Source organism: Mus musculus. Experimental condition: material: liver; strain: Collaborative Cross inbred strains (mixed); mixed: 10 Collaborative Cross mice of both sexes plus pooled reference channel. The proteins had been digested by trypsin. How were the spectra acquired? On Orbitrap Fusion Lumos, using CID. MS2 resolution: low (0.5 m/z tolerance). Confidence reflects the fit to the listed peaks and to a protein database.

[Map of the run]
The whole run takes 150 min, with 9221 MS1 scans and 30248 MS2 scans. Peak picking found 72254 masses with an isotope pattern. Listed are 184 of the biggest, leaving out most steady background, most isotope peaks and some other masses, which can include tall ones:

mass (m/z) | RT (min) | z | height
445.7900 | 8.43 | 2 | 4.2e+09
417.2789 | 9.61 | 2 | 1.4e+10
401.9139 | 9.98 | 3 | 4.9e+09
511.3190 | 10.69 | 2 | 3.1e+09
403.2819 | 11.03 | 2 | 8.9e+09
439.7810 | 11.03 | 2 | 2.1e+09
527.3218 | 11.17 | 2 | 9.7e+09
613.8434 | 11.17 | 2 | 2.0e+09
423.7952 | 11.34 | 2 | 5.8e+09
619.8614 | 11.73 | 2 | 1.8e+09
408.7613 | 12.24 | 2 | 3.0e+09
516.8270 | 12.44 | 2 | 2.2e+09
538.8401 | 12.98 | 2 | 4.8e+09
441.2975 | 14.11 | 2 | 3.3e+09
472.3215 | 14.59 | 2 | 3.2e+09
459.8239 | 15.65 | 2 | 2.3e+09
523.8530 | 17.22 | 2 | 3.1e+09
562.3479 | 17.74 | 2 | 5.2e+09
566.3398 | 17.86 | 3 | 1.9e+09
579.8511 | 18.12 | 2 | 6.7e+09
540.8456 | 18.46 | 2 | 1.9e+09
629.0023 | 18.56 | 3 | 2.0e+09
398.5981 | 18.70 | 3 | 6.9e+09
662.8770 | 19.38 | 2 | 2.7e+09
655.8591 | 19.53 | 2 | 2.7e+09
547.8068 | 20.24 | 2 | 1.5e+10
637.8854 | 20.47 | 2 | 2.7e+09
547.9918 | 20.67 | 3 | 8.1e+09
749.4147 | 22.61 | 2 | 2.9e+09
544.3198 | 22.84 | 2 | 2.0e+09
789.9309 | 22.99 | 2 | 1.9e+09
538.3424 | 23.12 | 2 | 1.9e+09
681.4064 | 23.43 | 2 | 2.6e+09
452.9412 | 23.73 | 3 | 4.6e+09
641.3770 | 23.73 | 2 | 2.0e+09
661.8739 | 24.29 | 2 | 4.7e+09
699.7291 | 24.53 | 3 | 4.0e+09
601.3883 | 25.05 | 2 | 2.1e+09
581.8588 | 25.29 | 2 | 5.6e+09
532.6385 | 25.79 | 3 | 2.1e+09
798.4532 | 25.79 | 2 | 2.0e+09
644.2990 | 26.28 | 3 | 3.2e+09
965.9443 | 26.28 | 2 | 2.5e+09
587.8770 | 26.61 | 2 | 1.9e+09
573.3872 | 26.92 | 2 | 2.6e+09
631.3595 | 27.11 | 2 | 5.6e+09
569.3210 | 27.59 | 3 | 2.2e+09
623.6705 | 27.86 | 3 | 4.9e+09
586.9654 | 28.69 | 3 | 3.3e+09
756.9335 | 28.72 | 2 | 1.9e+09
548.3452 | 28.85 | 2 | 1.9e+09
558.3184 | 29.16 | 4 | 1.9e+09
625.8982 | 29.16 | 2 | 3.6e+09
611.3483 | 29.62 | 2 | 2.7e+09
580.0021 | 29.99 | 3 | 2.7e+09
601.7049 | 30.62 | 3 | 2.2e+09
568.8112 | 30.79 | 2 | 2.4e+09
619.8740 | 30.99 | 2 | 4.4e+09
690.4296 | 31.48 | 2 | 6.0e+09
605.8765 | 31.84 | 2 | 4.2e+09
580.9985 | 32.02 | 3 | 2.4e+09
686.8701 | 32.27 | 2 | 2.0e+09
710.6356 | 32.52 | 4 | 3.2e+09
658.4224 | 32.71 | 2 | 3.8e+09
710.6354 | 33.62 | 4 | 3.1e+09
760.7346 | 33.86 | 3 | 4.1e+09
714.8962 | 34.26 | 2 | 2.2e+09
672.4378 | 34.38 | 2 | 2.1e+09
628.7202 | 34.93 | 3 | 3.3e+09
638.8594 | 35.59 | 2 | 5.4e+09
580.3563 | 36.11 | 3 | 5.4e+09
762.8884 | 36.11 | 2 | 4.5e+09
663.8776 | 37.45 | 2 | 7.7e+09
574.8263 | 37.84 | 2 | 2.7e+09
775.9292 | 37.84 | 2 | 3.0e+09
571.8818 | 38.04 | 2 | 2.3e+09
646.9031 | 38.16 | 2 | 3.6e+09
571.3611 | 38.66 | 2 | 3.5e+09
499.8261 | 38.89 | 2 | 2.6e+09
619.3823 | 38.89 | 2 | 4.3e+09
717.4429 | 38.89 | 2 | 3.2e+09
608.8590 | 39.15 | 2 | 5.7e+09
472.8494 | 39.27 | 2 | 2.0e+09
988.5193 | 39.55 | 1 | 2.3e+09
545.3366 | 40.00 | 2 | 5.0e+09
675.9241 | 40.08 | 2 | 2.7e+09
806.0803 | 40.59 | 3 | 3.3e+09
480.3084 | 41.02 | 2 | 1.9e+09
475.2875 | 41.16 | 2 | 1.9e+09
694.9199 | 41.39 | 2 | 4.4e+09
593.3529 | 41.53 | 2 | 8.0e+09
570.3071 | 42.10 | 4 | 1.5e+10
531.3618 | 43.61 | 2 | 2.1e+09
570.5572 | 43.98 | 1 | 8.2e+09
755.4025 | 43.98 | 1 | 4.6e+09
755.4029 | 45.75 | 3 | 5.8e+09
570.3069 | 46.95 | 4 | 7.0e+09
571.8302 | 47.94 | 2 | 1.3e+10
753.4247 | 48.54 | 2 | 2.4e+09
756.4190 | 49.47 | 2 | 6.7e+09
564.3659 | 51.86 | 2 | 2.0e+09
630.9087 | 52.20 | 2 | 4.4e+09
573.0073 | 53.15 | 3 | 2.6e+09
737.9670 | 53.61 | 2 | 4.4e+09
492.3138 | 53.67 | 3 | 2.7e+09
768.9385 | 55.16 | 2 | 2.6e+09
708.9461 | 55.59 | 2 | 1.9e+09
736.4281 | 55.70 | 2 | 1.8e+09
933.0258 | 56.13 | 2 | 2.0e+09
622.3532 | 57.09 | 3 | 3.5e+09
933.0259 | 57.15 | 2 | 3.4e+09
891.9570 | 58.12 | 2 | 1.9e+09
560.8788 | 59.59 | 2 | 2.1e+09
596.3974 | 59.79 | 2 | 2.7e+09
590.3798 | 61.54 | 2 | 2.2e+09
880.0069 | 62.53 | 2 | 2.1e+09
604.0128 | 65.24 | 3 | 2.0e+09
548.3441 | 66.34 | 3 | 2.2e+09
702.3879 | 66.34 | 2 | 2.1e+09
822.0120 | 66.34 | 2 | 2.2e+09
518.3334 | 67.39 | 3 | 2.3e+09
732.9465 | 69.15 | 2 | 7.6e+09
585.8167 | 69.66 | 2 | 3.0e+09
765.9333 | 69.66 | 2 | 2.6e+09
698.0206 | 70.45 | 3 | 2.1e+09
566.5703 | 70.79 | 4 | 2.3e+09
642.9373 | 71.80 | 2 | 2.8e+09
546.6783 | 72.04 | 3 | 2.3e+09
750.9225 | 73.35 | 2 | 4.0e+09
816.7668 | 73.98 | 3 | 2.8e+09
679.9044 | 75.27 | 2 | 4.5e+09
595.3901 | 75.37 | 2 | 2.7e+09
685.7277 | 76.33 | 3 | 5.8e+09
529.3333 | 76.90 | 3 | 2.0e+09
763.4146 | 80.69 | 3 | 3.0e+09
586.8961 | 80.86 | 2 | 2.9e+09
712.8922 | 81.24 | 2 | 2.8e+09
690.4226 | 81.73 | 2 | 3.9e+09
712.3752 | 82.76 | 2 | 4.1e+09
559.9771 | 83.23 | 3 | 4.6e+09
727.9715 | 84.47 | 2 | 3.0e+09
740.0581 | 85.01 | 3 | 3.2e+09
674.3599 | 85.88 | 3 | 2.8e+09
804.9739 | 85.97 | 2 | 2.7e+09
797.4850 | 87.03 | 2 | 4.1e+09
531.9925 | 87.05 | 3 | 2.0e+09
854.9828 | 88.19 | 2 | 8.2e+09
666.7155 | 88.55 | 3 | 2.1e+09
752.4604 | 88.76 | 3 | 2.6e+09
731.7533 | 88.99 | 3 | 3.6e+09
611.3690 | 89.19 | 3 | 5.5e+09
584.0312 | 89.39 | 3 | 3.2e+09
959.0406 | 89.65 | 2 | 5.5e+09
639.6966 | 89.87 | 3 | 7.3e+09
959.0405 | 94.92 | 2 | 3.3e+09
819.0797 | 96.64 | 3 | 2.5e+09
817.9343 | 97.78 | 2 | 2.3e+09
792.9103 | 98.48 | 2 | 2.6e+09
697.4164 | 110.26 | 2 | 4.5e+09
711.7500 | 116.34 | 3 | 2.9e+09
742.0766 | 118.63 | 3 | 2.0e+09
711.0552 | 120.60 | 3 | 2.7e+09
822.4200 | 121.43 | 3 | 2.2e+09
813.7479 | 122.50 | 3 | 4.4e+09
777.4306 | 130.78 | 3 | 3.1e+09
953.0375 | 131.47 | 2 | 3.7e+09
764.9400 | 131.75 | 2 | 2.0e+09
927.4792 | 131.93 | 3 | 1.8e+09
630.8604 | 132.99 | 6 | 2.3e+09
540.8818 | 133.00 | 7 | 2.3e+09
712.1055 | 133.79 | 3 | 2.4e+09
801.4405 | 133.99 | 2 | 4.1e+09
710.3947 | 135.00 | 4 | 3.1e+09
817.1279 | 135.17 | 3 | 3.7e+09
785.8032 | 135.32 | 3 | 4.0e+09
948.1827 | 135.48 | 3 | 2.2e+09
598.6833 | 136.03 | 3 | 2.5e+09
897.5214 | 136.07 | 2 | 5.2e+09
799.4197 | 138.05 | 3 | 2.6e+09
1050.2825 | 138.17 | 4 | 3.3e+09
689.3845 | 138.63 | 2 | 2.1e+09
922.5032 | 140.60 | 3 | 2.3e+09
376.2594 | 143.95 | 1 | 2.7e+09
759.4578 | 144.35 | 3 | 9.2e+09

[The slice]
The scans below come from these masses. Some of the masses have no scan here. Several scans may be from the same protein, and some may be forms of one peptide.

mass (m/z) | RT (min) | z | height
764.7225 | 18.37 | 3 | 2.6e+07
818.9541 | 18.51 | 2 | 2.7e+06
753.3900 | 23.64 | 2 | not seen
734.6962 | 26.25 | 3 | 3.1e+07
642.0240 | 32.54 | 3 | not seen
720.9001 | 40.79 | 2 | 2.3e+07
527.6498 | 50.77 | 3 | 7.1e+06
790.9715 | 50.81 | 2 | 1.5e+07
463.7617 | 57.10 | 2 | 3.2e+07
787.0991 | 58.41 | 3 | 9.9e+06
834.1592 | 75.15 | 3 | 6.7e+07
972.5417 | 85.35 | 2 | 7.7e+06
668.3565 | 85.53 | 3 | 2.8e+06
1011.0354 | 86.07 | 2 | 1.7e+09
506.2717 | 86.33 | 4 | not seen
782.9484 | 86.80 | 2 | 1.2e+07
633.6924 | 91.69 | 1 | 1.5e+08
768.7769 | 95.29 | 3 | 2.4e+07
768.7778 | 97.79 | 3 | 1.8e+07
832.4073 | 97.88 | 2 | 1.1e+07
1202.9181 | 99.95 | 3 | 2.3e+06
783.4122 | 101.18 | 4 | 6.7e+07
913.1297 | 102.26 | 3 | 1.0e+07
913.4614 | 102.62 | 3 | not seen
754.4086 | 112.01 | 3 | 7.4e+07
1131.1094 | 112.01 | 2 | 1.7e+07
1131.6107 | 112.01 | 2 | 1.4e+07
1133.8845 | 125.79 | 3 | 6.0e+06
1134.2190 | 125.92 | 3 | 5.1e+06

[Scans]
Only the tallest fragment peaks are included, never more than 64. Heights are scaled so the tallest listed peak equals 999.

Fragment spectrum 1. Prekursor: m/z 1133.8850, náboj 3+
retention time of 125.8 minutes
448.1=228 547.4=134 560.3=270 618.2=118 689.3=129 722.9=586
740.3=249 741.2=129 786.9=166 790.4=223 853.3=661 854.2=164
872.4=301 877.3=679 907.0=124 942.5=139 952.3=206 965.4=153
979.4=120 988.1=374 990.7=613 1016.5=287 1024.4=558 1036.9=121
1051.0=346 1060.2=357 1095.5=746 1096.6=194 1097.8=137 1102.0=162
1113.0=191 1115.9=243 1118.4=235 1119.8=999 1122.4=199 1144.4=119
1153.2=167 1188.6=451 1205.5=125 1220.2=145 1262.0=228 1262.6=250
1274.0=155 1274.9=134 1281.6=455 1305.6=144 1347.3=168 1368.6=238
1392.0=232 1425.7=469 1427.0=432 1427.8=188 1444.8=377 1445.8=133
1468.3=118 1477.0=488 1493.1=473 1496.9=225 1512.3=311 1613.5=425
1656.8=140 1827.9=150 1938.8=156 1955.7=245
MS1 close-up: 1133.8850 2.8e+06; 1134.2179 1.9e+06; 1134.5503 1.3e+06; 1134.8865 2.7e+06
Candidate: (tmt)-WPNLIHEPLDQGNC(cam)AGSWAFSTAAVASDR
Certainty: near certain
Source protein: Tubulointerstitial nephritis antigen-like (Tinagl1, Q99JR5)
Fragment annotation:
ion	m/z
y_4+	448.1
y_5+	547.4
b_7++	560.3
y_6+	618.2
y_7+	689.3
b_10++	722.9
b_4+	740.3
b_4+ M+1	741.2
b_11++	786.9
y_8+	790.4
b_5+	853.3
b_5+ M+1	854.2
b_13++	872.4
y_9+	877.3
b_14++	952.3
b_15++	988.1
b_6+	990.7
b_16++	1016.5
y_10+	1024.4
b_17-H2O++	1051.0
b_17++	1060.2
y_11+	1095.5
y_11+ M+1	1096.6
b_7+	1119.8
b_18++	1153.2
b_19++	1188.6
y_23++	1205.5
b_20++	1262.0
y_24++	1274.0
y_12+	1281.6
b_21++	1305.6
b_22-H2O++	1347.3
y_13+	1368.6
b_23++	1392.0
y_14+	1425.7
b_24++	1427.0
b_10+	1444.8
b_10+ M+1	1445.8
b_25++	1477.0
y_28++	1493.1
y_15+	1496.9
b_26++	1512.3
b_28++	1613.5
y_16+	1656.8
y_18+	1827.9
y_19+	1955.7

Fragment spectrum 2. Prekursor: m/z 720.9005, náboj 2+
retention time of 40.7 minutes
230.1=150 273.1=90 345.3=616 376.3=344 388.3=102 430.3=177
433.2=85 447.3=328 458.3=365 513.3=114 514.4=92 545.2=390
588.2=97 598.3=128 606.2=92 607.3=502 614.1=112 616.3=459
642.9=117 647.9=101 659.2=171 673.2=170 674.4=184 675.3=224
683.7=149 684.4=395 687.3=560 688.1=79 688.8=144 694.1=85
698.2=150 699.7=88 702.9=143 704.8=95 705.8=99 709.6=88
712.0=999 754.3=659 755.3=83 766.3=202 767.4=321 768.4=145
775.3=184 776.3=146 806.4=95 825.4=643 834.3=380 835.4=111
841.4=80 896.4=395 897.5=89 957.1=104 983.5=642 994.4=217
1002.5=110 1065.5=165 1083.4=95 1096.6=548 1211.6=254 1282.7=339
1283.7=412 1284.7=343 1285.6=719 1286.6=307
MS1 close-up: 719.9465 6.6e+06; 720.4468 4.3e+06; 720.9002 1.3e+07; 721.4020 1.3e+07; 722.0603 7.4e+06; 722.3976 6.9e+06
Candidate: (tmt)-DLSAAFC(cam)AK(tmt)
Certainty: near certain
Source protein: Cytochrome c oxidase assembly protein COX18, mitochondrial (Cox18, Q8VC74)
Fragment annotation:
ion	m/z
b_1+	345.3
y_1+	376.3
a_2+ or y_2-NH3+	430.3
y_2+	447.3
b_2+	458.3
b_3+	545.2
b_4-H2O+	598.3
y_3+	607.3
b_4+	616.3
b_5+	687.3
prec-H2O++	712.0
y_4+	754.3
y_4+ M+1	755.3
a_6+	806.4
y_5+	825.4
b_6+	834.3
b_6+ M+1	835.4
y_6+	896.4
y_6+ M+1	897.5
y_7+	983.5
b_7+	994.4
b_8+	1065.5
y_8+	1096.6

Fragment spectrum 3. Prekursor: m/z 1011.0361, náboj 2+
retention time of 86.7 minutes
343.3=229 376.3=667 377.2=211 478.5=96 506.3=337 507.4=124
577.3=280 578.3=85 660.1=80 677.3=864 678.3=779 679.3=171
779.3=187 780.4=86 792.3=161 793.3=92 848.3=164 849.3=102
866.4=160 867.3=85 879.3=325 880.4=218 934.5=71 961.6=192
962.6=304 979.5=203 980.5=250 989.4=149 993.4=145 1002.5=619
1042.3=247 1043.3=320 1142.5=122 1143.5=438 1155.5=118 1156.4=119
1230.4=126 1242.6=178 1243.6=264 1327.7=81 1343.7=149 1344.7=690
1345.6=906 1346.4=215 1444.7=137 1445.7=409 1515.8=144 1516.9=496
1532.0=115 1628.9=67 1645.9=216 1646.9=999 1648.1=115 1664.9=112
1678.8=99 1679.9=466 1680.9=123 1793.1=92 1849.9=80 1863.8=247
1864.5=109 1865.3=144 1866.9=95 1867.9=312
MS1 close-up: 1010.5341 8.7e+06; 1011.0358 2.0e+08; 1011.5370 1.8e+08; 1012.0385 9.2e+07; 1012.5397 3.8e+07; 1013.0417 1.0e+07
Candidate: (tmt)-LYATTSLYSDWDK(tmt)
Certainty: near certain
Source protein: Selenium-binding protein 2 (Selenbp2, Q63836)
Fragment annotation:
ion	m/z
b_1+	343.3
y_1+	376.3
y_1+ M+1	377.2
b_2+	506.3
b_2+ M+1	507.4
b_3+	577.3
b_3+ M+1	578.3
y_3+	677.3
b_5+	779.3
b_5+ M+1	780.4
y_4+	792.3
y_4+ M+1	793.3
b_6-H2O+	848.3
b_6-H2O+ M+1	849.3
b_6+	866.4
b_6+ M+1	867.3
y_5+	879.3
y_5+ M+1	880.4
b_7-H2O+	961.6
b_7+	979.5
prec-H2O++	1002.5
y_6+	1042.3
b_8+	1142.5
y_7+	1155.5
y_8+	1242.6
y_9+	1343.7
b_10+	1344.7
y_10+	1444.7
y_11+	1515.8
b_12-NH3+	1628.9
b_12+	1645.9
y_12+	1678.8

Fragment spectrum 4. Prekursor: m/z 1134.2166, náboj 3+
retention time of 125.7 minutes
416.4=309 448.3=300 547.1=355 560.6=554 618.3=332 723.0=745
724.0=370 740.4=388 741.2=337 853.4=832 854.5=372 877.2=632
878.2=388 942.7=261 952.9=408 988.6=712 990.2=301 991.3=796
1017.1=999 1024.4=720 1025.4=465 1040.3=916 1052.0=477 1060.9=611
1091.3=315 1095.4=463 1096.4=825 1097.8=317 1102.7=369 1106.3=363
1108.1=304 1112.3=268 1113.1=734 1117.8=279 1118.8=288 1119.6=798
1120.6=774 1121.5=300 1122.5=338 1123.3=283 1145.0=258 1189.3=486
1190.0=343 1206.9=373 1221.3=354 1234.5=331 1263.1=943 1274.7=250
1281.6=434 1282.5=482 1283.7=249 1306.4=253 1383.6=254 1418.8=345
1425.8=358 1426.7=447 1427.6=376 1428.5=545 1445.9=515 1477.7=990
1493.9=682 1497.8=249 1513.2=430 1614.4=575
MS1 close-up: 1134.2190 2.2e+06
Candidate: (tmt)-WPNLIHEPLDQGN(deam)C(cam)AGSWAFSTAAVASDR
Certainty: toss-up
Alternatives: (tmt)-WPNLIHEPLDQ(deam)GNC(cam)AGSWAFSTAAVASDR - long shot; (tmt)-WPN(deam)LIHEPLDQGNC(cam)AGSWAFSTAAVASDR - long shot
Source protein: Tubulointerstitial nephritis antigen-like (Tinagl1, Q99JR5)
Fragment annotation, assuming the first:
ion	m/z
y_5+	547.1
y_6+	618.3
b_4+	740.4
b_5+	853.4
b_5+ M+1	854.5
y_9+	877.2
y_9+ M+1	878.2
b_14++	952.9
b_15++	988.6
b_16++	1017.1
y_10+	1024.4
y_10+ M+1	1025.4
b_17++	1060.9
y_11+	1095.4
b_7+	1119.6
b_18-NH3++ or b_18-H2O++	1145.0
b_19++	1189.3
y_24++	1274.7
y_12+	1281.6
b_21++	1306.4
b_23-NH3++ or b_23-H2O++	1383.6
b_10-H2O+	1426.7
b_25++	1477.7

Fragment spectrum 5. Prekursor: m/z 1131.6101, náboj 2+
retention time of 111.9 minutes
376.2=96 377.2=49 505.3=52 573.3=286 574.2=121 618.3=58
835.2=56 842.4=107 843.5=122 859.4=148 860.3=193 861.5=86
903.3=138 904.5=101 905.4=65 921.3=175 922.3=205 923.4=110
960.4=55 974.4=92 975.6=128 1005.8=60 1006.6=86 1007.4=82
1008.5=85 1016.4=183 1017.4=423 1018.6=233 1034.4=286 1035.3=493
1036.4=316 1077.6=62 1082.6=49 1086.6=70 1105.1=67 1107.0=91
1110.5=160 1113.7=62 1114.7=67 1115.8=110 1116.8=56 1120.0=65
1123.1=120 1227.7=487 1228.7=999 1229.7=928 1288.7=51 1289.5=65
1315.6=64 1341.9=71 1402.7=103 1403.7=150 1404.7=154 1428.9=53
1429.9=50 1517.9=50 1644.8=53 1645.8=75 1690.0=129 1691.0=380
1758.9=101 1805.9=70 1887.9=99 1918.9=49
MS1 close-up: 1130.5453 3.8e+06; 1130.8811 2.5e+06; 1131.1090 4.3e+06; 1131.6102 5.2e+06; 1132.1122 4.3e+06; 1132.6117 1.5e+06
Candidate: (tmt)-DIDTC(cam)SIPGVDQ(deam)LIEK(tmt)
Certainty: toss-up
Alternatives: (tmt)-DIDTC(cam)SIPGVDQLIEK(tmt) at M+1 - long shot
Source protein: Cingulin-like protein 1 (Cgnl1, Q6AW69)
Fragment annotation, assuming the first:
ion	m/z
y_1+	376.2
y_2+	505.3
b_3+	573.3
b_3+ M+1	574.2
y_3+	618.3
y_5-H2O+	842.4
y_5-NH3+	843.5
y_5+	860.3
y_5+ M+1	861.5
b_6-H2O+	903.3
b_6-H2O+ M+1	904.5
b_6+	921.3
y_6+	975.6
a_7+	1006.6
b_7-H2O+	1016.4
b_7+	1034.4
y_8-NH3+	1114.7
y_9+	1228.7
y_9+ M+1	1229.7
y_10+	1341.9
b_11+	1402.7
y_11+	1428.9
y_11+ M+1	1429.9
b_13+	1644.8
y_13+	1690.0

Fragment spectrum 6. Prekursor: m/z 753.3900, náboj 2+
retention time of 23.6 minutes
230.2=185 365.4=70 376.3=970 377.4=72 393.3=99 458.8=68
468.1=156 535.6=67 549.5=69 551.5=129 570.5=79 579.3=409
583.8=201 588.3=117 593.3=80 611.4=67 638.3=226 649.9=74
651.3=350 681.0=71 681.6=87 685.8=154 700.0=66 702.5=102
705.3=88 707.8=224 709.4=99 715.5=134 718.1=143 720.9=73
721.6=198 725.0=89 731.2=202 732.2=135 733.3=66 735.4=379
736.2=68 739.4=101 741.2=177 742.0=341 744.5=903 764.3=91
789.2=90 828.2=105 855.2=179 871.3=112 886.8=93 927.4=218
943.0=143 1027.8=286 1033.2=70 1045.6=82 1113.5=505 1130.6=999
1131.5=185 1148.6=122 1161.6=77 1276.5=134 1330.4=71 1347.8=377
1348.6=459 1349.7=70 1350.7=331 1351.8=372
Candidate: (tmt)-YGEYIC(cam)DK(tmt)
Certainty: near certain
Source protein: Probable ATP-dependent RNA helicase DDX59 (Ddx59, Q9DBN9)
Fragment annotation:
ion	m/z
a_1+	365.4
y_1+	376.3
y_1+ M+1	377.4
b_1+	393.3
a_3+	551.5
b_3+	579.3
y_3+	651.3
prec-H2O++	744.5
y_4+	764.3
b_5+	855.2
y_5+	927.4
y_7+	1113.5
b_7+	1130.6
b_7+ M+1	1131.5

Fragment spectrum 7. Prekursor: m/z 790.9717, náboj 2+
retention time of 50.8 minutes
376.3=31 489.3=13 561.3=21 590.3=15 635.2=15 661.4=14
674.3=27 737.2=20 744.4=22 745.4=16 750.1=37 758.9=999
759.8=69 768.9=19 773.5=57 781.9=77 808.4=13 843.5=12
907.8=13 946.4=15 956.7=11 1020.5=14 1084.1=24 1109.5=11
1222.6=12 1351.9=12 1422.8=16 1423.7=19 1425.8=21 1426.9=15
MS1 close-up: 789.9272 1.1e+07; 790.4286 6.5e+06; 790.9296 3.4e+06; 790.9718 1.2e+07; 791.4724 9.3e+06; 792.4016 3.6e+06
Candidate: (tmt)-TTELVM(ox)ATLK(tmt)
Certainty: very likely
Source protein: Ubiquinol-cytochrome-c reductase complex assembly factor 3 (Uqcc3, Q8K2T4)
Fragment annotation:
ion	m/z
y_1+	376.3
y_2+	489.3
b_3+	561.3
y_3+	590.3
y_4+	661.4
b_4+	674.3
b_5+	773.5
prec-H2O++	781.9

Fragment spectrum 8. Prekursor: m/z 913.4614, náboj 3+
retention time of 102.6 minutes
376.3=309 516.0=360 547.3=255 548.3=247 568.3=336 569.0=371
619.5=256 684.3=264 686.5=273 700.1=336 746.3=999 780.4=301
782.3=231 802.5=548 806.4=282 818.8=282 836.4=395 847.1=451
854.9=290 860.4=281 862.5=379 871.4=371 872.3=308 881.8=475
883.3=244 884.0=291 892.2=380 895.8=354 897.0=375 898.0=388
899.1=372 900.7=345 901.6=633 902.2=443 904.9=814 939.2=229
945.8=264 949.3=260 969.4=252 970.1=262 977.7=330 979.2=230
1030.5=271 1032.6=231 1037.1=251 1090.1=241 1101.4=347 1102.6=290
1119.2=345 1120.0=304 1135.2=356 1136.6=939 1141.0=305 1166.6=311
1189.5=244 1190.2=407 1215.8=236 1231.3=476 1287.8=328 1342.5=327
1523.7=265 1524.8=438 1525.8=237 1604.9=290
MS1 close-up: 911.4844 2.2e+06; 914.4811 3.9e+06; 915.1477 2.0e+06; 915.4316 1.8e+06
Candidate: (tmt)-AAVGTAC(cam)GLALGNYNDLYHWSVR at M+1
Certainty: likely
Source protein: Acetoacetyl-CoA synthetase (Aacs, Q9D2R0), if the peptide is right
Fragment annotation:
ion	m/z
y_4+	547.3
y_5+	684.3
y_13++	818.8
y_14++	854.9
b_7+	860.4
b_9+	1030.5
b_10+	1101.4
b_10+ M+1	1102.6
y_9+	1189.5
y_12+	1523.7

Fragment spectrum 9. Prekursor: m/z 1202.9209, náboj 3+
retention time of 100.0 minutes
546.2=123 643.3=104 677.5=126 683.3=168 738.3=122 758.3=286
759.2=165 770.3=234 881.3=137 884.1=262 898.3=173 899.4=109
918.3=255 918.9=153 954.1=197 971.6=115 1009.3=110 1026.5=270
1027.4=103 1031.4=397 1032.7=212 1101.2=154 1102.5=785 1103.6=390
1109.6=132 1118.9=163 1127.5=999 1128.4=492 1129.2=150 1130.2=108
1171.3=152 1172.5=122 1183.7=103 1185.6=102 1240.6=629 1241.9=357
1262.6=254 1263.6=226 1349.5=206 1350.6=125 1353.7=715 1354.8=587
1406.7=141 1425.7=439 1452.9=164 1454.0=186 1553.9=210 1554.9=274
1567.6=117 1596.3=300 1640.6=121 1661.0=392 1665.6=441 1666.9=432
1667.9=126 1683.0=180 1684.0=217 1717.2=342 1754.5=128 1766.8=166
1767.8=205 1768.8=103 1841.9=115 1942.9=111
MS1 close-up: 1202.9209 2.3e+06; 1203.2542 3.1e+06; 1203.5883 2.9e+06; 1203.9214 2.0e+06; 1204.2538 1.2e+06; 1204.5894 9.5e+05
Candidate: (tmt)-VSLNDC(cam)LAC(cam)SGC(cam)VTSAETVLITQQSHEELR
Certainty: near certain
Source protein: Cytosolic iron-sulfur assembly component 3 (Ciao3, Q7TMW6)
Fragment annotation:
ion	m/z
y_4+	546.2
b_4+	643.3
y_11++	677.5
y_5+	683.3
b_5+	758.3
b_5+ M+1	759.2
y_6+	770.3
y_7-NH3+	881.3
y_7+	898.3
y_7+ M+1	899.4
b_6+ or b_15-H2O++	918.3
b_16-H2O++	954.1
y_17++	971.6
y_8+	1026.5
y_8+ M+1	1027.4
b_7+	1031.4
y_19++	1101.2
b_8+	1102.5
b_8+ M+1	1103.6
y_9+	1127.5
y_9+ M+1	1128.4
y_10+	1240.6
b_9+	1262.6
b_9+ M+1	1263.6
b_10+	1349.5
b_10+ M+1	1350.6
y_11+	1353.7
y_11+ M+1	1354.8
b_11+	1406.7
y_25++	1425.7
y_12+	1452.9
y_13+	1553.9
y_28++	1596.3
b_13+	1665.6
y_14+	1683.0
y_14+ M+1	1684.0
b_29++	1717.2
b_14+	1766.8
b_14+ M+1	1767.8

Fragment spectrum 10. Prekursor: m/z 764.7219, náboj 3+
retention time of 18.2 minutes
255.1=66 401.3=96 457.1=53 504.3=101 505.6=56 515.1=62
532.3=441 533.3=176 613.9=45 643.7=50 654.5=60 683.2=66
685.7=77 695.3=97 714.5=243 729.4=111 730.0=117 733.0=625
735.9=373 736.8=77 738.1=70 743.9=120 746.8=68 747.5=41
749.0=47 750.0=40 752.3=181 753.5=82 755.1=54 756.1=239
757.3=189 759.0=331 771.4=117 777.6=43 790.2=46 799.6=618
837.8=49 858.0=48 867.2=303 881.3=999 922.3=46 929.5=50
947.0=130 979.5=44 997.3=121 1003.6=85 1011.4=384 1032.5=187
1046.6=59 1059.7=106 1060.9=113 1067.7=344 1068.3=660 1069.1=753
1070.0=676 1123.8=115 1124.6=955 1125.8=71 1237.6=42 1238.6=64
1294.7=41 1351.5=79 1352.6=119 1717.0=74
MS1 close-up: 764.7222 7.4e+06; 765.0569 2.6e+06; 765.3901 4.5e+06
Candidate: (tmt)-GNMPQR(me2)GGGGGSGGIGYPYPR
Certainty: likely
Source protein: Heterogeneous nuclear ribonucleoprotein U (Hnrnpu, Q8VEK3), if the peptide is right
Fragment annotation:
ion	m/z
y_2-NH3+	255.1
b_2+	401.3
a_3+	504.3
y_4+ or b_3+	532.3
b_11++	613.9
b_13++	685.7
y_5+	695.3
b_14++	714.5
a_5+	729.4
y_6+	752.3
y_6+ M+1	753.5
prec-H2O+++	759.0
b_15++	771.4
b_16++	799.6
y_18++ or b_17++	881.3
y_8+	922.3
b_18++	929.5
y_9+	979.5
y_20++	1003.6
b_19++	1011.4
b_20++	1059.7
y_11+	1123.8
y_13+	1237.6
y_14+	1294.7
y_15+	1351.5
b_13-H2O+	1352.6

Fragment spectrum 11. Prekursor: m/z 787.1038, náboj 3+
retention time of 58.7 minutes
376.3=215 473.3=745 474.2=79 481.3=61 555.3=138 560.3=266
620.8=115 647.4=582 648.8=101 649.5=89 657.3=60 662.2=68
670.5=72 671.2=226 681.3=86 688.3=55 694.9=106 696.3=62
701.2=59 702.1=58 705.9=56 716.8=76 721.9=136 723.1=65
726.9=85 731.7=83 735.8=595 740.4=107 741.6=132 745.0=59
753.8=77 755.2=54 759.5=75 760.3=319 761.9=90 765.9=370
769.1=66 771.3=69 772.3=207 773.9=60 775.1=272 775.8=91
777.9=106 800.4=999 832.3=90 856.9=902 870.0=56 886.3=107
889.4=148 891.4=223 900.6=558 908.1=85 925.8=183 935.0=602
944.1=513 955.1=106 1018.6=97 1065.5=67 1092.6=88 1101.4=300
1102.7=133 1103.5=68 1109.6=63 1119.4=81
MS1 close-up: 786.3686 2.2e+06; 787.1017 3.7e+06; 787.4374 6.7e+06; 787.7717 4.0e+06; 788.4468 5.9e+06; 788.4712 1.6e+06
Candidate: (tmt)-SERPPTVLMTEELSSPK(tmt)
Certainty: near certain
Source protein: F-actin-uncapping protein LRRC16A (Carmil1, Q6EDY6)
Fragment annotation:
ion	m/z
y_1+	376.3
y_2+	473.3
y_2+ M+1	474.2
b_8++	555.3
y_3+ or y_8++	560.3
b_9++	620.8
y_4+	647.4
b_4-H2O+	681.3
b_11-H2O++	726.9
y_11++	731.7
b_11++	735.8
y_5+	760.3
b_12++	800.4
b_13++	856.9
y_6+	889.4
b_14-H2O++	891.4
b_14++	900.6
b_15-H2O++	935.0
b_15++	944.1
y_7+	1018.6
b_8+	1109.6
y_8+	1119.4

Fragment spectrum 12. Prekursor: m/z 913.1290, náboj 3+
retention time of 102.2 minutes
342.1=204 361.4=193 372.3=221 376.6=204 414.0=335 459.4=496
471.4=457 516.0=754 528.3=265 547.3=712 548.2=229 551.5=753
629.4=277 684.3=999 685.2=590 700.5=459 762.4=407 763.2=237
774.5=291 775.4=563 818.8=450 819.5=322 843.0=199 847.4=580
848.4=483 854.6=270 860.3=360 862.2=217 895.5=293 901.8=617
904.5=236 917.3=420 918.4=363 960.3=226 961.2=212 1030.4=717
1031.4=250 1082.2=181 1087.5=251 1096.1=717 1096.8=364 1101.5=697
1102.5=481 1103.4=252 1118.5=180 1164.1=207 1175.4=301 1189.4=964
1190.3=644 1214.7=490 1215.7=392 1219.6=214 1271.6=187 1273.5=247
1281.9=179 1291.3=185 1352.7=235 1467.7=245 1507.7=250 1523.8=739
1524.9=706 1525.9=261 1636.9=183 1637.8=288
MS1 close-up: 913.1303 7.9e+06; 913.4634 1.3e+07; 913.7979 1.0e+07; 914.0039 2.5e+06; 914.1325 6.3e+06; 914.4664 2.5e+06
Candidate: (tmt)-AAVGTAC(cam)GLALGNYNDLYHWSVR
Certainty: near certain
Source protein: Acetoacetyl-CoA synthetase (Aacs, Q9D2R0)
Fragment annotation:
ion	m/z
y_3+	361.4
b_2+	372.3
b_3+	471.4
b_4+	528.3
y_4+	547.3
y_4+ M+1	548.2
b_5+	629.4
y_5+	684.3
b_6+	700.5
y_12++	762.4
y_13++	818.8
y_6+	847.4
y_14++	854.6
b_7+	860.3
b_8+	917.3
y_7+	960.3
b_9+	1030.4
b_9+ M+1	1031.4
b_19-NH3++ or b_19-H2O++	1087.5
b_19++	1096.1
b_10+	1101.5
b_10+ M+1	1102.5
y_9+ or b_20++	1189.4
b_11+	1214.7
b_11+ M+1	1215.7
y_22++	1219.6
b_12+	1271.6
b_22-NH3++ or b_22-H2O++	1273.5
b_22++	1281.9
y_10+	1352.7
y_12+	1523.8
y_12+ M+1	1524.9
y_13+	1636.9

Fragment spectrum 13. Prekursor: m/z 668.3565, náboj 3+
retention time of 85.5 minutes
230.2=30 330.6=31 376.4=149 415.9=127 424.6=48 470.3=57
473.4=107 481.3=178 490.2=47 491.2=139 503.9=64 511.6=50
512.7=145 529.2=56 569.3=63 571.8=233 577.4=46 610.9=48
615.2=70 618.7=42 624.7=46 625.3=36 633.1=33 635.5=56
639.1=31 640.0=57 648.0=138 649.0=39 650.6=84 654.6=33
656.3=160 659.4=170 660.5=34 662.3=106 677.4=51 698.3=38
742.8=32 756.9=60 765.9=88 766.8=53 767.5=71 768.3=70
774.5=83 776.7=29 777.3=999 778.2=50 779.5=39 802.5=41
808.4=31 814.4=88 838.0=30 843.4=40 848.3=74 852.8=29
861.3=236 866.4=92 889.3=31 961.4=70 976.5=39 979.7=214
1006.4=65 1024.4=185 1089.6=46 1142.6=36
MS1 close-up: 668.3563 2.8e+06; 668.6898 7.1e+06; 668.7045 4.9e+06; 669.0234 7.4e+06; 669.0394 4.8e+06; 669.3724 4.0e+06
Candidate: unidentified

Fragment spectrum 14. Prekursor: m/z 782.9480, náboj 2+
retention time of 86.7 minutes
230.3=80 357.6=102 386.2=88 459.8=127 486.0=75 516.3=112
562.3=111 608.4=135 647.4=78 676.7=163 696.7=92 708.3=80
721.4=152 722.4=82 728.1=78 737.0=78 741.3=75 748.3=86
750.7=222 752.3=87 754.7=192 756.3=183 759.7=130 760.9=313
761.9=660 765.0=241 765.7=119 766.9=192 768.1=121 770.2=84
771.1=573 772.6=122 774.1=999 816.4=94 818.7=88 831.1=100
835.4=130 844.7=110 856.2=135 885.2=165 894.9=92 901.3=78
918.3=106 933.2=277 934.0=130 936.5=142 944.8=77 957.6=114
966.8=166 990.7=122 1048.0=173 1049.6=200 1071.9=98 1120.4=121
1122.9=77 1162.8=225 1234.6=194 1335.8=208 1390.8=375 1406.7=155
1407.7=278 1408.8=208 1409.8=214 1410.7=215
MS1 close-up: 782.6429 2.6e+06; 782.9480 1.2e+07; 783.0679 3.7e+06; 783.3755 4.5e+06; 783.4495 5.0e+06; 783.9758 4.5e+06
Candidate: (tmt)-TNYLNTLLLDR
Certainty: near certain
Source protein: FAST kinase domain-containing protein 1, mitochondrial (Fastkd1, Q6DI86)
Fragment annotation:
ion	m/z
y_3-NH3+	386.2
y_4+	516.3
b_3+	608.4
b_4+	721.4
b_4+ M+1	722.4
prec-H2O++	774.1
b_5+	835.4
b_6+	936.5
y_8+	957.6
b_7+	1049.6
b_8+	1162.8
y_10+	1234.6
b_10+	1390.8

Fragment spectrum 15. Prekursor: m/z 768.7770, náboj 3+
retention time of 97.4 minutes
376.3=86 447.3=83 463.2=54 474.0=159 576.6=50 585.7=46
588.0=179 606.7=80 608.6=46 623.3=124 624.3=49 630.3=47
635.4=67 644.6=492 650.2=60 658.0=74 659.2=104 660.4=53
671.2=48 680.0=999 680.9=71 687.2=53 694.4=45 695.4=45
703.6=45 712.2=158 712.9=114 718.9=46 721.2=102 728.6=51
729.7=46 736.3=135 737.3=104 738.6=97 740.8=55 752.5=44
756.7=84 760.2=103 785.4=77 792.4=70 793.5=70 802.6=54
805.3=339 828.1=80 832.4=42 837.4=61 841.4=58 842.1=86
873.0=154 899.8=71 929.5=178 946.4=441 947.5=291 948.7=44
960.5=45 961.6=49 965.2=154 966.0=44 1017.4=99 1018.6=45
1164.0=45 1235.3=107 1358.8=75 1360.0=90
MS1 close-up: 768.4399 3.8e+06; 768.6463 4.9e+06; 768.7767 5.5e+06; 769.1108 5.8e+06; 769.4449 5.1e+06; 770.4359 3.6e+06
Candidate: (tmt)-VSPHAPLQDLAPIIC(cam)SK(tmt)
Certainty: near certain
Source protein: Cordon-bleu protein-like 1 (Cobll1, Q3UMF0)
Fragment annotation:
ion	m/z
y_1+	376.3
y_2+	463.2
y_6++	474.0
b_9++	588.0
y_3+ or y_9++	623.3
b_10++	644.6
b_4+	650.2
y_16+++	659.2
b_11++	680.0
b_5+	721.2
y_4+	736.3
y_12++	792.4
y_13++	828.1
b_14++	841.4
y_6-NH3+	929.5
y_6+	946.4
y_6+ M+1	947.5
b_16++	965.2
y_7+	1017.4
b_11+	1358.8

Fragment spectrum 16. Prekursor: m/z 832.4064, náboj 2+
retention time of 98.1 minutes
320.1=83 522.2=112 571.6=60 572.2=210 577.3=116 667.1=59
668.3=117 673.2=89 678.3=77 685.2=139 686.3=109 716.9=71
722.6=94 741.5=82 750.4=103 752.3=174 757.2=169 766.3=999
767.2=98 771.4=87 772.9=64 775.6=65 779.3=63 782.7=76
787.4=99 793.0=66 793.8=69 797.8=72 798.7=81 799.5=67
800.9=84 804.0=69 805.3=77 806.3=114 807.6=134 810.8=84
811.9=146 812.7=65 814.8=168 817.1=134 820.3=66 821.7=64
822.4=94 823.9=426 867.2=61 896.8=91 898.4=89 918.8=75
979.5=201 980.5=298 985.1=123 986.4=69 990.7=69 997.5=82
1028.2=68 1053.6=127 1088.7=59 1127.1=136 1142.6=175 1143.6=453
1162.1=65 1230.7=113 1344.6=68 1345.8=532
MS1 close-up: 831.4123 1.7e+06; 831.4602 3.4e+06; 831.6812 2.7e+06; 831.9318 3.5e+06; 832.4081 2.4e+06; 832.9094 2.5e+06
Against scan 3, this peptide measures about 357.26 Da lighter. Recurring here: that scan's b_3+, b_5+, b_7+, b_8+ and b_10+. Moved by the same mass: scan 3's y_3+ to 320.1 (y_2+ here), y_5+ to 522.2 (y_4+ here), y_6+ to 685.2 (y_5+ here), y_9+ to 986.4 (y_8+ here).
Candidate: (tmt)-LYATTSLYSDWD
Certainty: near certain
Source protein: Selenium-binding protein 2 (Selenbp2, Q63836)
Fragment annotation:
ion	m/z
y_2+	320.1
y_4+	522.2
b_3+	577.3
y_5-H2O+	667.1
b_4+	678.3
y_5+	685.2
b_5+	779.3
b_7+	979.5
y_8+	986.4
b_8+	1142.6
b_10+	1344.6

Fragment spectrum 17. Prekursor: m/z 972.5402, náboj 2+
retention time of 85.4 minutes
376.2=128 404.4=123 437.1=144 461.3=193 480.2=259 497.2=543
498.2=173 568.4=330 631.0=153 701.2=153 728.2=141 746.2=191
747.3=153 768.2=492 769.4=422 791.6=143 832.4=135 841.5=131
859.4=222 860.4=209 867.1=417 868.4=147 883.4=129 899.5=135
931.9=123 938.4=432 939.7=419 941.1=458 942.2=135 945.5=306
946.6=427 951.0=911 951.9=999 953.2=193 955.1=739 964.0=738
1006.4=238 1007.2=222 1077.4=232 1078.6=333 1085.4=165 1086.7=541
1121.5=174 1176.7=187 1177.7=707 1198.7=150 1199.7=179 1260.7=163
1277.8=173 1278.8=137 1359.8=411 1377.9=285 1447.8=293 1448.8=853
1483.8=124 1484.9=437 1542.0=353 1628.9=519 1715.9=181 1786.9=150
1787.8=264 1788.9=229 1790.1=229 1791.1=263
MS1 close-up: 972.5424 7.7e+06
Candidate: (tmt)-SSGPTSLFAVTVAPPGAR
Certainty: near certain
Source protein: Heterogeneous nuclear ribonucleoprotein U (Hnrnpu, Q8VEK3)
Fragment annotation:
ion	m/z
a_2+	376.2
b_2+	404.4
b_3+	461.3
y_5-NH3+	480.2
y_5+	497.2
y_5+ M+1	498.2
y_6+	568.4
b_6-H2O+	728.2
b_6+	746.2
y_8+	768.2
b_7-H2O+	841.5
b_7+	859.4
y_9+	867.1
y_10+	938.4
b_8+	1006.4
b_9+	1077.4
y_11+	1085.4
b_10+	1176.7
y_12+	1198.7
b_11+	1277.8
b_11+ M+1	1278.8
b_13+	1447.8
y_15+	1483.8

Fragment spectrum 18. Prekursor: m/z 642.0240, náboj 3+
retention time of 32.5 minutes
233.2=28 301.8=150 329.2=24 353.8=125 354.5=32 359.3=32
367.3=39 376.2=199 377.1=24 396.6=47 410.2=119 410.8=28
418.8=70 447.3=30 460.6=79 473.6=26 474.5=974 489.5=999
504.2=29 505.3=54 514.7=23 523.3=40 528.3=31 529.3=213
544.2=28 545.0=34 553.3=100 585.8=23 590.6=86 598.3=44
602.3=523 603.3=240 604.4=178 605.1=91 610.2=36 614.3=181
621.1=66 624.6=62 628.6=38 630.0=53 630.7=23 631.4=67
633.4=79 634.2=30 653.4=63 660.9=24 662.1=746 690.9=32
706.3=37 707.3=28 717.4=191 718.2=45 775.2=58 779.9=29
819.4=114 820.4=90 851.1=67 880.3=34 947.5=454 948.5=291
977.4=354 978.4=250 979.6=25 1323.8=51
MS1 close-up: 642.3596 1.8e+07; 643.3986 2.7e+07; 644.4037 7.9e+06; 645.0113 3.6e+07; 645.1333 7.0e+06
Candidate: (tmt)-HPELLQPYDPEK(tmt)
Certainty: near certain
Source protein: Cingulin-like protein 1 (Cgnl1, Q6AW69)
Fragment annotation:
ion	m/z
y_3++	301.8
b_4++	353.8
b_1+	367.3
y_1+	376.2
y_1+ M+1	377.1
b_5++	410.2
b_6++	474.5
y_6++	489.5
y_2+	505.3
y_7-H2O++	544.2
y_7++	553.3
y_3+	602.3
y_3+ M+1	603.3
b_9++	662.1
b_4+	706.3
y_4+	717.4
y_4+ M+1	718.2
b_5+	819.4
y_5+	880.3
b_6+	947.5
b_6+ M+1	948.5
y_6+	977.4
y_6+ M+1	978.4

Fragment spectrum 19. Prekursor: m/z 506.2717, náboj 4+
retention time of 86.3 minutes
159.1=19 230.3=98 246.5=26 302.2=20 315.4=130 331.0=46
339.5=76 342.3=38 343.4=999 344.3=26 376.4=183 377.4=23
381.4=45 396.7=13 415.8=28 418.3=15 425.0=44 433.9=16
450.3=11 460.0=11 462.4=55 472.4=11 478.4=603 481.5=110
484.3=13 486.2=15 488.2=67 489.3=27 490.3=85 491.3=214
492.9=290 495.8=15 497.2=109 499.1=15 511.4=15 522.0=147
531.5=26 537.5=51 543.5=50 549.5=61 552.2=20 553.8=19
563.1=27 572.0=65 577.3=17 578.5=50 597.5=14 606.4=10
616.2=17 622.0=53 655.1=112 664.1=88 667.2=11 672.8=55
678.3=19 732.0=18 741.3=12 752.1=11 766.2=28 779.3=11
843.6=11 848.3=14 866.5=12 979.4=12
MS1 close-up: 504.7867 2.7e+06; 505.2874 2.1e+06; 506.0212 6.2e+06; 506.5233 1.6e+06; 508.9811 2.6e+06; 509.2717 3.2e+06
Candidate: (tmt)-LYATTSLYSDWDK(tmt) at M+1
Certainty: near certain
Source protein: Selenium-binding protein 2 (Selenbp2, Q63836)
Fragment annotation:
ion	m/z
y_2++	246.5
a_1+	315.4
b_1+	343.4
y_1+	376.4
y_1+ M+1	377.4
b_6-H2O++	425.0
a_2+	478.4
b_7-H2O++	481.5
b_7++	490.3
y_2+	491.3
y_6++	522.0
a_3+	549.5
b_8-H2O++	563.1
b_8++	572.0
y_7++	578.5
y_8++	622.0
b_10-H2O++ or y_9-NH3++	664.1
b_11++	766.2

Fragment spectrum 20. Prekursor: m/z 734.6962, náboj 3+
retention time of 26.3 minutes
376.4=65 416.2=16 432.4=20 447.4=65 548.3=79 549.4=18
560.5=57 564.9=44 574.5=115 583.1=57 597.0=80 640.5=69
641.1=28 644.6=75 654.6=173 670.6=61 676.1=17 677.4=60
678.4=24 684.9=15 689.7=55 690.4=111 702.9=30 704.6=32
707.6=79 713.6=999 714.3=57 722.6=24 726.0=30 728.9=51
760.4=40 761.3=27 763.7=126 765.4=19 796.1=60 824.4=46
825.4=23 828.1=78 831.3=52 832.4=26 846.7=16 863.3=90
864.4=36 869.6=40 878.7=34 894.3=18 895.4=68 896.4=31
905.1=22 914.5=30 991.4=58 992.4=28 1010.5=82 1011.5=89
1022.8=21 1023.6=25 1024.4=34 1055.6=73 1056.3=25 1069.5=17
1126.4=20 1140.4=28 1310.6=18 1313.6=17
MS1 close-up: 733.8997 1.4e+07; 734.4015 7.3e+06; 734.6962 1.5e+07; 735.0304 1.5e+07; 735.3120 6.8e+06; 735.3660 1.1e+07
Candidate: (tmt)-GEYQGVFHC(cam)AM(ox)ETAK(tmt)
Certainty: near certain
Source protein: Mitochondrial dicarboxylate carrier (Slc25a10, Q9QZD8)
Fragment annotation:
ion	m/z
y_1+	376.4
y_3+	548.3
y_3+ M+1	549.4
b_8++	574.5
y_8++	597.0
b_9++	654.6
y_9++	670.6
y_4+	677.4
y_4+ M+1	678.4
b_4+	707.6
b_11++	763.7
y_5+	824.4
y_5+ M+1	825.4
b_12++	828.1
b_6+	863.3
b_6+ M+1	864.4
y_6+	895.4
y_6+ M+1	896.4
b_7+	1010.5
y_7+	1055.6

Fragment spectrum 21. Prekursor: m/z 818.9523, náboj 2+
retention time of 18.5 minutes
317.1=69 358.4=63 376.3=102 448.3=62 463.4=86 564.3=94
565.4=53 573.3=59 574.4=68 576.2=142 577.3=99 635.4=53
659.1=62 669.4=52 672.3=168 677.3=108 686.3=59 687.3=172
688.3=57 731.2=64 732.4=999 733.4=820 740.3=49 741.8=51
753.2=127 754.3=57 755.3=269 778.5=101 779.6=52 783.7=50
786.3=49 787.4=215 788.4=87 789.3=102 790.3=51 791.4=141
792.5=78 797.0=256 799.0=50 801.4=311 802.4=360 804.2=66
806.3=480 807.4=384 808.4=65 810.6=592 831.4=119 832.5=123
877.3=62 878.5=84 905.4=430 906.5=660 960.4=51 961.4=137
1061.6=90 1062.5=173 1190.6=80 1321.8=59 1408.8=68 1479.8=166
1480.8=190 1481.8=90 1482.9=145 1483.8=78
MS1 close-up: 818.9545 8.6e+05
Candidate: (tmt)-SMQTEVPATSK(tmt)
Certainty: near certain
Source protein: Cordon-bleu protein-like 1 (Cobll1, Q3UMF0)
Fragment annotation:
ion	m/z
b_1+	317.1
y_1+	376.3
b_2+	448.3
y_2+	463.4
y_3+	564.3
b_3+	576.2
y_4+	635.4
b_4+	677.3
y_5+	732.4
b_5-NH3+	789.3
b_5-NH3+ M+1	790.3
b_5+	806.3
y_6+	831.4
b_6+	905.4
y_7+	960.4
y_8+	1061.6

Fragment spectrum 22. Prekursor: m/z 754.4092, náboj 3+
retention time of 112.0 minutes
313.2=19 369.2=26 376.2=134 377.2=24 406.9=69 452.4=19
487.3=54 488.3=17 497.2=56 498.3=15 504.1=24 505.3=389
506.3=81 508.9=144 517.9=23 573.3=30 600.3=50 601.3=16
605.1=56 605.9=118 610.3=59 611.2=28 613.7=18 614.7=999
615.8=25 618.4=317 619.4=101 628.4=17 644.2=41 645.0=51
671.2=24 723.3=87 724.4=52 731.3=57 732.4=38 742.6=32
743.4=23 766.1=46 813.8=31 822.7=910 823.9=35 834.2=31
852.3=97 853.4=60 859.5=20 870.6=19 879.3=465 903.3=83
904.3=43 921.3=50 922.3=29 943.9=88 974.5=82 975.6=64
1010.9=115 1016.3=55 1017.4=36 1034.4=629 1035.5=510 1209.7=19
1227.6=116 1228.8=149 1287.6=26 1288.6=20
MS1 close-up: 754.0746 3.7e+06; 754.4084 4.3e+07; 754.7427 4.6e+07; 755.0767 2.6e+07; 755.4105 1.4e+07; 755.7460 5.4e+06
Candidate: (tmt)-DIDTC(cam)SIPGVDQLIEK(tmt)
Certainty: near certain
Source protein: Cingulin-like protein 1 (Cgnl1, Q6AW69)
Fragment annotation:
ion	m/z
y_1+	376.2
y_1+ M+1	377.2
y_2-H2O+	487.3
y_2-H2O+ M+1	488.3
y_2+	505.3
y_2+ M+1	506.3
b_3+	573.3
y_3-H2O+	600.3
y_3-H2O+ M+1	601.3
y_9++	614.7
y_3+	618.4
y_3+ M+1	619.4
y_4+	731.3
b_13++	822.7
y_5+	859.5
b_14++	879.3
b_6-H2O+	903.3
b_6-H2O+ M+1	904.3
b_6+	921.3
b_6+ M+1	922.3
b_15++	943.9
y_6+	974.5
y_6+ M+1	975.6
b_7+	1034.4
b_7+ M+1	1035.5
y_9+	1227.6
b_10+	1287.6
b_10+ M+1	1288.6

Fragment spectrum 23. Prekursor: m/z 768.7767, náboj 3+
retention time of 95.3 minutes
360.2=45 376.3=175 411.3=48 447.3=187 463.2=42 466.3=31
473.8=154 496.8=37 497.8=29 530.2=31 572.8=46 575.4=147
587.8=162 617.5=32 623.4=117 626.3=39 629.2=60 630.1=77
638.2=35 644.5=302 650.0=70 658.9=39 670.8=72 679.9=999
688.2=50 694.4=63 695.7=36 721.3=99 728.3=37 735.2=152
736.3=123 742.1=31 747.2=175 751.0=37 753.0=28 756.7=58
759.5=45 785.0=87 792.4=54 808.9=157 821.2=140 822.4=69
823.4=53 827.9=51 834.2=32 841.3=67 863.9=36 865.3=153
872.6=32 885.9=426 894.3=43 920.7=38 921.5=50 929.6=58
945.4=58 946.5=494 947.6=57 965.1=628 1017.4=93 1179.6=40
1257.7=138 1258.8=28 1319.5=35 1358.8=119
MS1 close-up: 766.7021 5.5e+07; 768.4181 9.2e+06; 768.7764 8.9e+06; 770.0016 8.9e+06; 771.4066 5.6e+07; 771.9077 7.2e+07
Same precursor as scan 15, but 2 min earlier. Recurring here: that scan's b_16++, y_1+, y_2+, y_6+, y_6++, y_7+, y_12++ and y_13++.
Candidate: (tmt)-VSPHAPLQDLAPIIC(cam)SK(tmt)
Certainty: near certain
Source protein: Cordon-bleu protein-like 1 (Cobll1, Q3UMF0)
Fragment annotation:
ion	m/z
y_1+	376.3
y_2+	463.2
b_7++	466.3
y_6++	473.8
b_8++	530.2
b_9++	587.8
y_3+ or y_9++	623.4
b_10++	644.5
b_11++	679.9
b_5+	721.3
b_12++	728.3
y_11-H2O++ or y_11-NH3++	735.2
b_13++	785.0
y_12++	792.4
y_13++	827.9
b_14++	841.3
b_15++	921.5
y_6+	946.5
y_6+ M+1	947.6
b_16++	965.1
y_7+	1017.4
b_11+	1358.8

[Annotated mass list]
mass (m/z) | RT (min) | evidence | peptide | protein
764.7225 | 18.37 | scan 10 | (tmt)-GNMPQR(me2)GGGGGSGGIGYPYPR (uncertain) | Hnrnpu, if the peptide is right
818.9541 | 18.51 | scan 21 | (tmt)-SMQTEVPATSK(tmt) | Cobll1
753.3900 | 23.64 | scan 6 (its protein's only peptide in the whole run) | (tmt)-YGEYIC(cam)DK(tmt) | Ddx59 (rests on one peptide)
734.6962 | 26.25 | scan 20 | (tmt)-GEYQGVFHC(cam)AM(ox)ETAK(tmt) | Slc25a10
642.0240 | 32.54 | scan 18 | (tmt)-HPELLQPYDPEK(tmt) | Cgnl1
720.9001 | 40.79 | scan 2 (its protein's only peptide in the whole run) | (tmt)-DLSAAFC(cam)AK(tmt) | Cox18 (rests on one peptide)
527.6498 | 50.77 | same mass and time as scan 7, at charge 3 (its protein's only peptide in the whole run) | (tmt)-TTELVM(ox)ATLK(tmt) | Uqcc3 (rests on one peptide)
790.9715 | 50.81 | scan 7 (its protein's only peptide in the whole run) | (tmt)-TTELVM(ox)ATLK(tmt) | Uqcc3 (rests on one peptide)
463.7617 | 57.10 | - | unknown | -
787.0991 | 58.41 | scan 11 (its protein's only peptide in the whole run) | (tmt)-SERPPTVLMTEELSSPK(tmt) | Carmil1 (rests on one peptide)
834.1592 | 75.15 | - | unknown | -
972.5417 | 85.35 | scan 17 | (tmt)-SSGPTSLFAVTVAPPGAR | Hnrnpu
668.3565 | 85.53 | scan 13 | unknown | -
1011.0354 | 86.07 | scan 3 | (tmt)-LYATTSLYSDWDK(tmt) | Selenbp2
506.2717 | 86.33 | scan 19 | (tmt)-LYATTSLYSDWDK(tmt) at M+1 | Selenbp2
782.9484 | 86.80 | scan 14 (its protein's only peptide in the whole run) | (tmt)-TNYLNTLLLDR | Fastkd1 (rests on one peptide)
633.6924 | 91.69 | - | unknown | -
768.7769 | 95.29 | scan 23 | (tmt)-VSPHAPLQDLAPIIC(cam)SK(tmt) | Cobll1
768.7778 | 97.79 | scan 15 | (tmt)-VSPHAPLQDLAPIIC(cam)SK(tmt) | Cobll1
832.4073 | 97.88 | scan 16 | (tmt)-LYATTSLYSDWD | Selenbp2
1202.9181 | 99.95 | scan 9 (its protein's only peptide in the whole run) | (tmt)-VSLNDC(cam)LAC(cam)SGC(cam)VTSAETVLITQQSHEELR | Ciao3 (rests on one peptide)
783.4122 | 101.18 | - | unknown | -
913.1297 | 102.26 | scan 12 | (tmt)-AAVGTAC(cam)GLALGNYNDLYHWSVR | Aacs
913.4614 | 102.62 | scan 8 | (tmt)-AAVGTAC(cam)GLALGNYNDLYHWSVR at M+1 (uncertain) | Aacs, if the peptide is right
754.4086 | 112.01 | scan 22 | (tmt)-DIDTC(cam)SIPGVDQLIEK(tmt) | Cgnl1
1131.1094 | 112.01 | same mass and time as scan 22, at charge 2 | (tmt)-DIDTC(cam)SIPGVDQLIEK(tmt) | Cgnl1
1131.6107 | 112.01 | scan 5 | (tmt)-DIDTC(cam)SIPGVDQ(deam)LIEK(tmt) (uncertain) | Cgnl1
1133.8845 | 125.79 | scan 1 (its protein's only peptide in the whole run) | (tmt)-WPNLIHEPLDQGNC(cam)AGSWAFSTAAVASDR | Tinagl1 (rests on one peptide)
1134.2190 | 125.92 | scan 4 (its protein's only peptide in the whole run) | (tmt)-WPNLIHEPLDQGN(deam)C(cam)AGSWAFSTAAVASDR (site uncertain) | Tinagl1 (rests on one peptide)

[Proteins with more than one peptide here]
- Scans 3, 16 and 19: 2 peptides of Selenium-binding protein 2 (Selenbp2, Q63836). These scans cover residues 399-411 of its 472 residues.
- Scans 5, 18 and 22: 2 peptides of Cingulin-like protein 1 (Cgnl1, Q6AW69). These scans cover residues 149-160 and 345-360 of its 1297 residues.
- Scans 15, 21 and 23: 2 peptides of Cordon-bleu protein-like 1 (Cobll1, Q3UMF0). These scans cover residues 207-223 and 860-870 of its 1273 residues.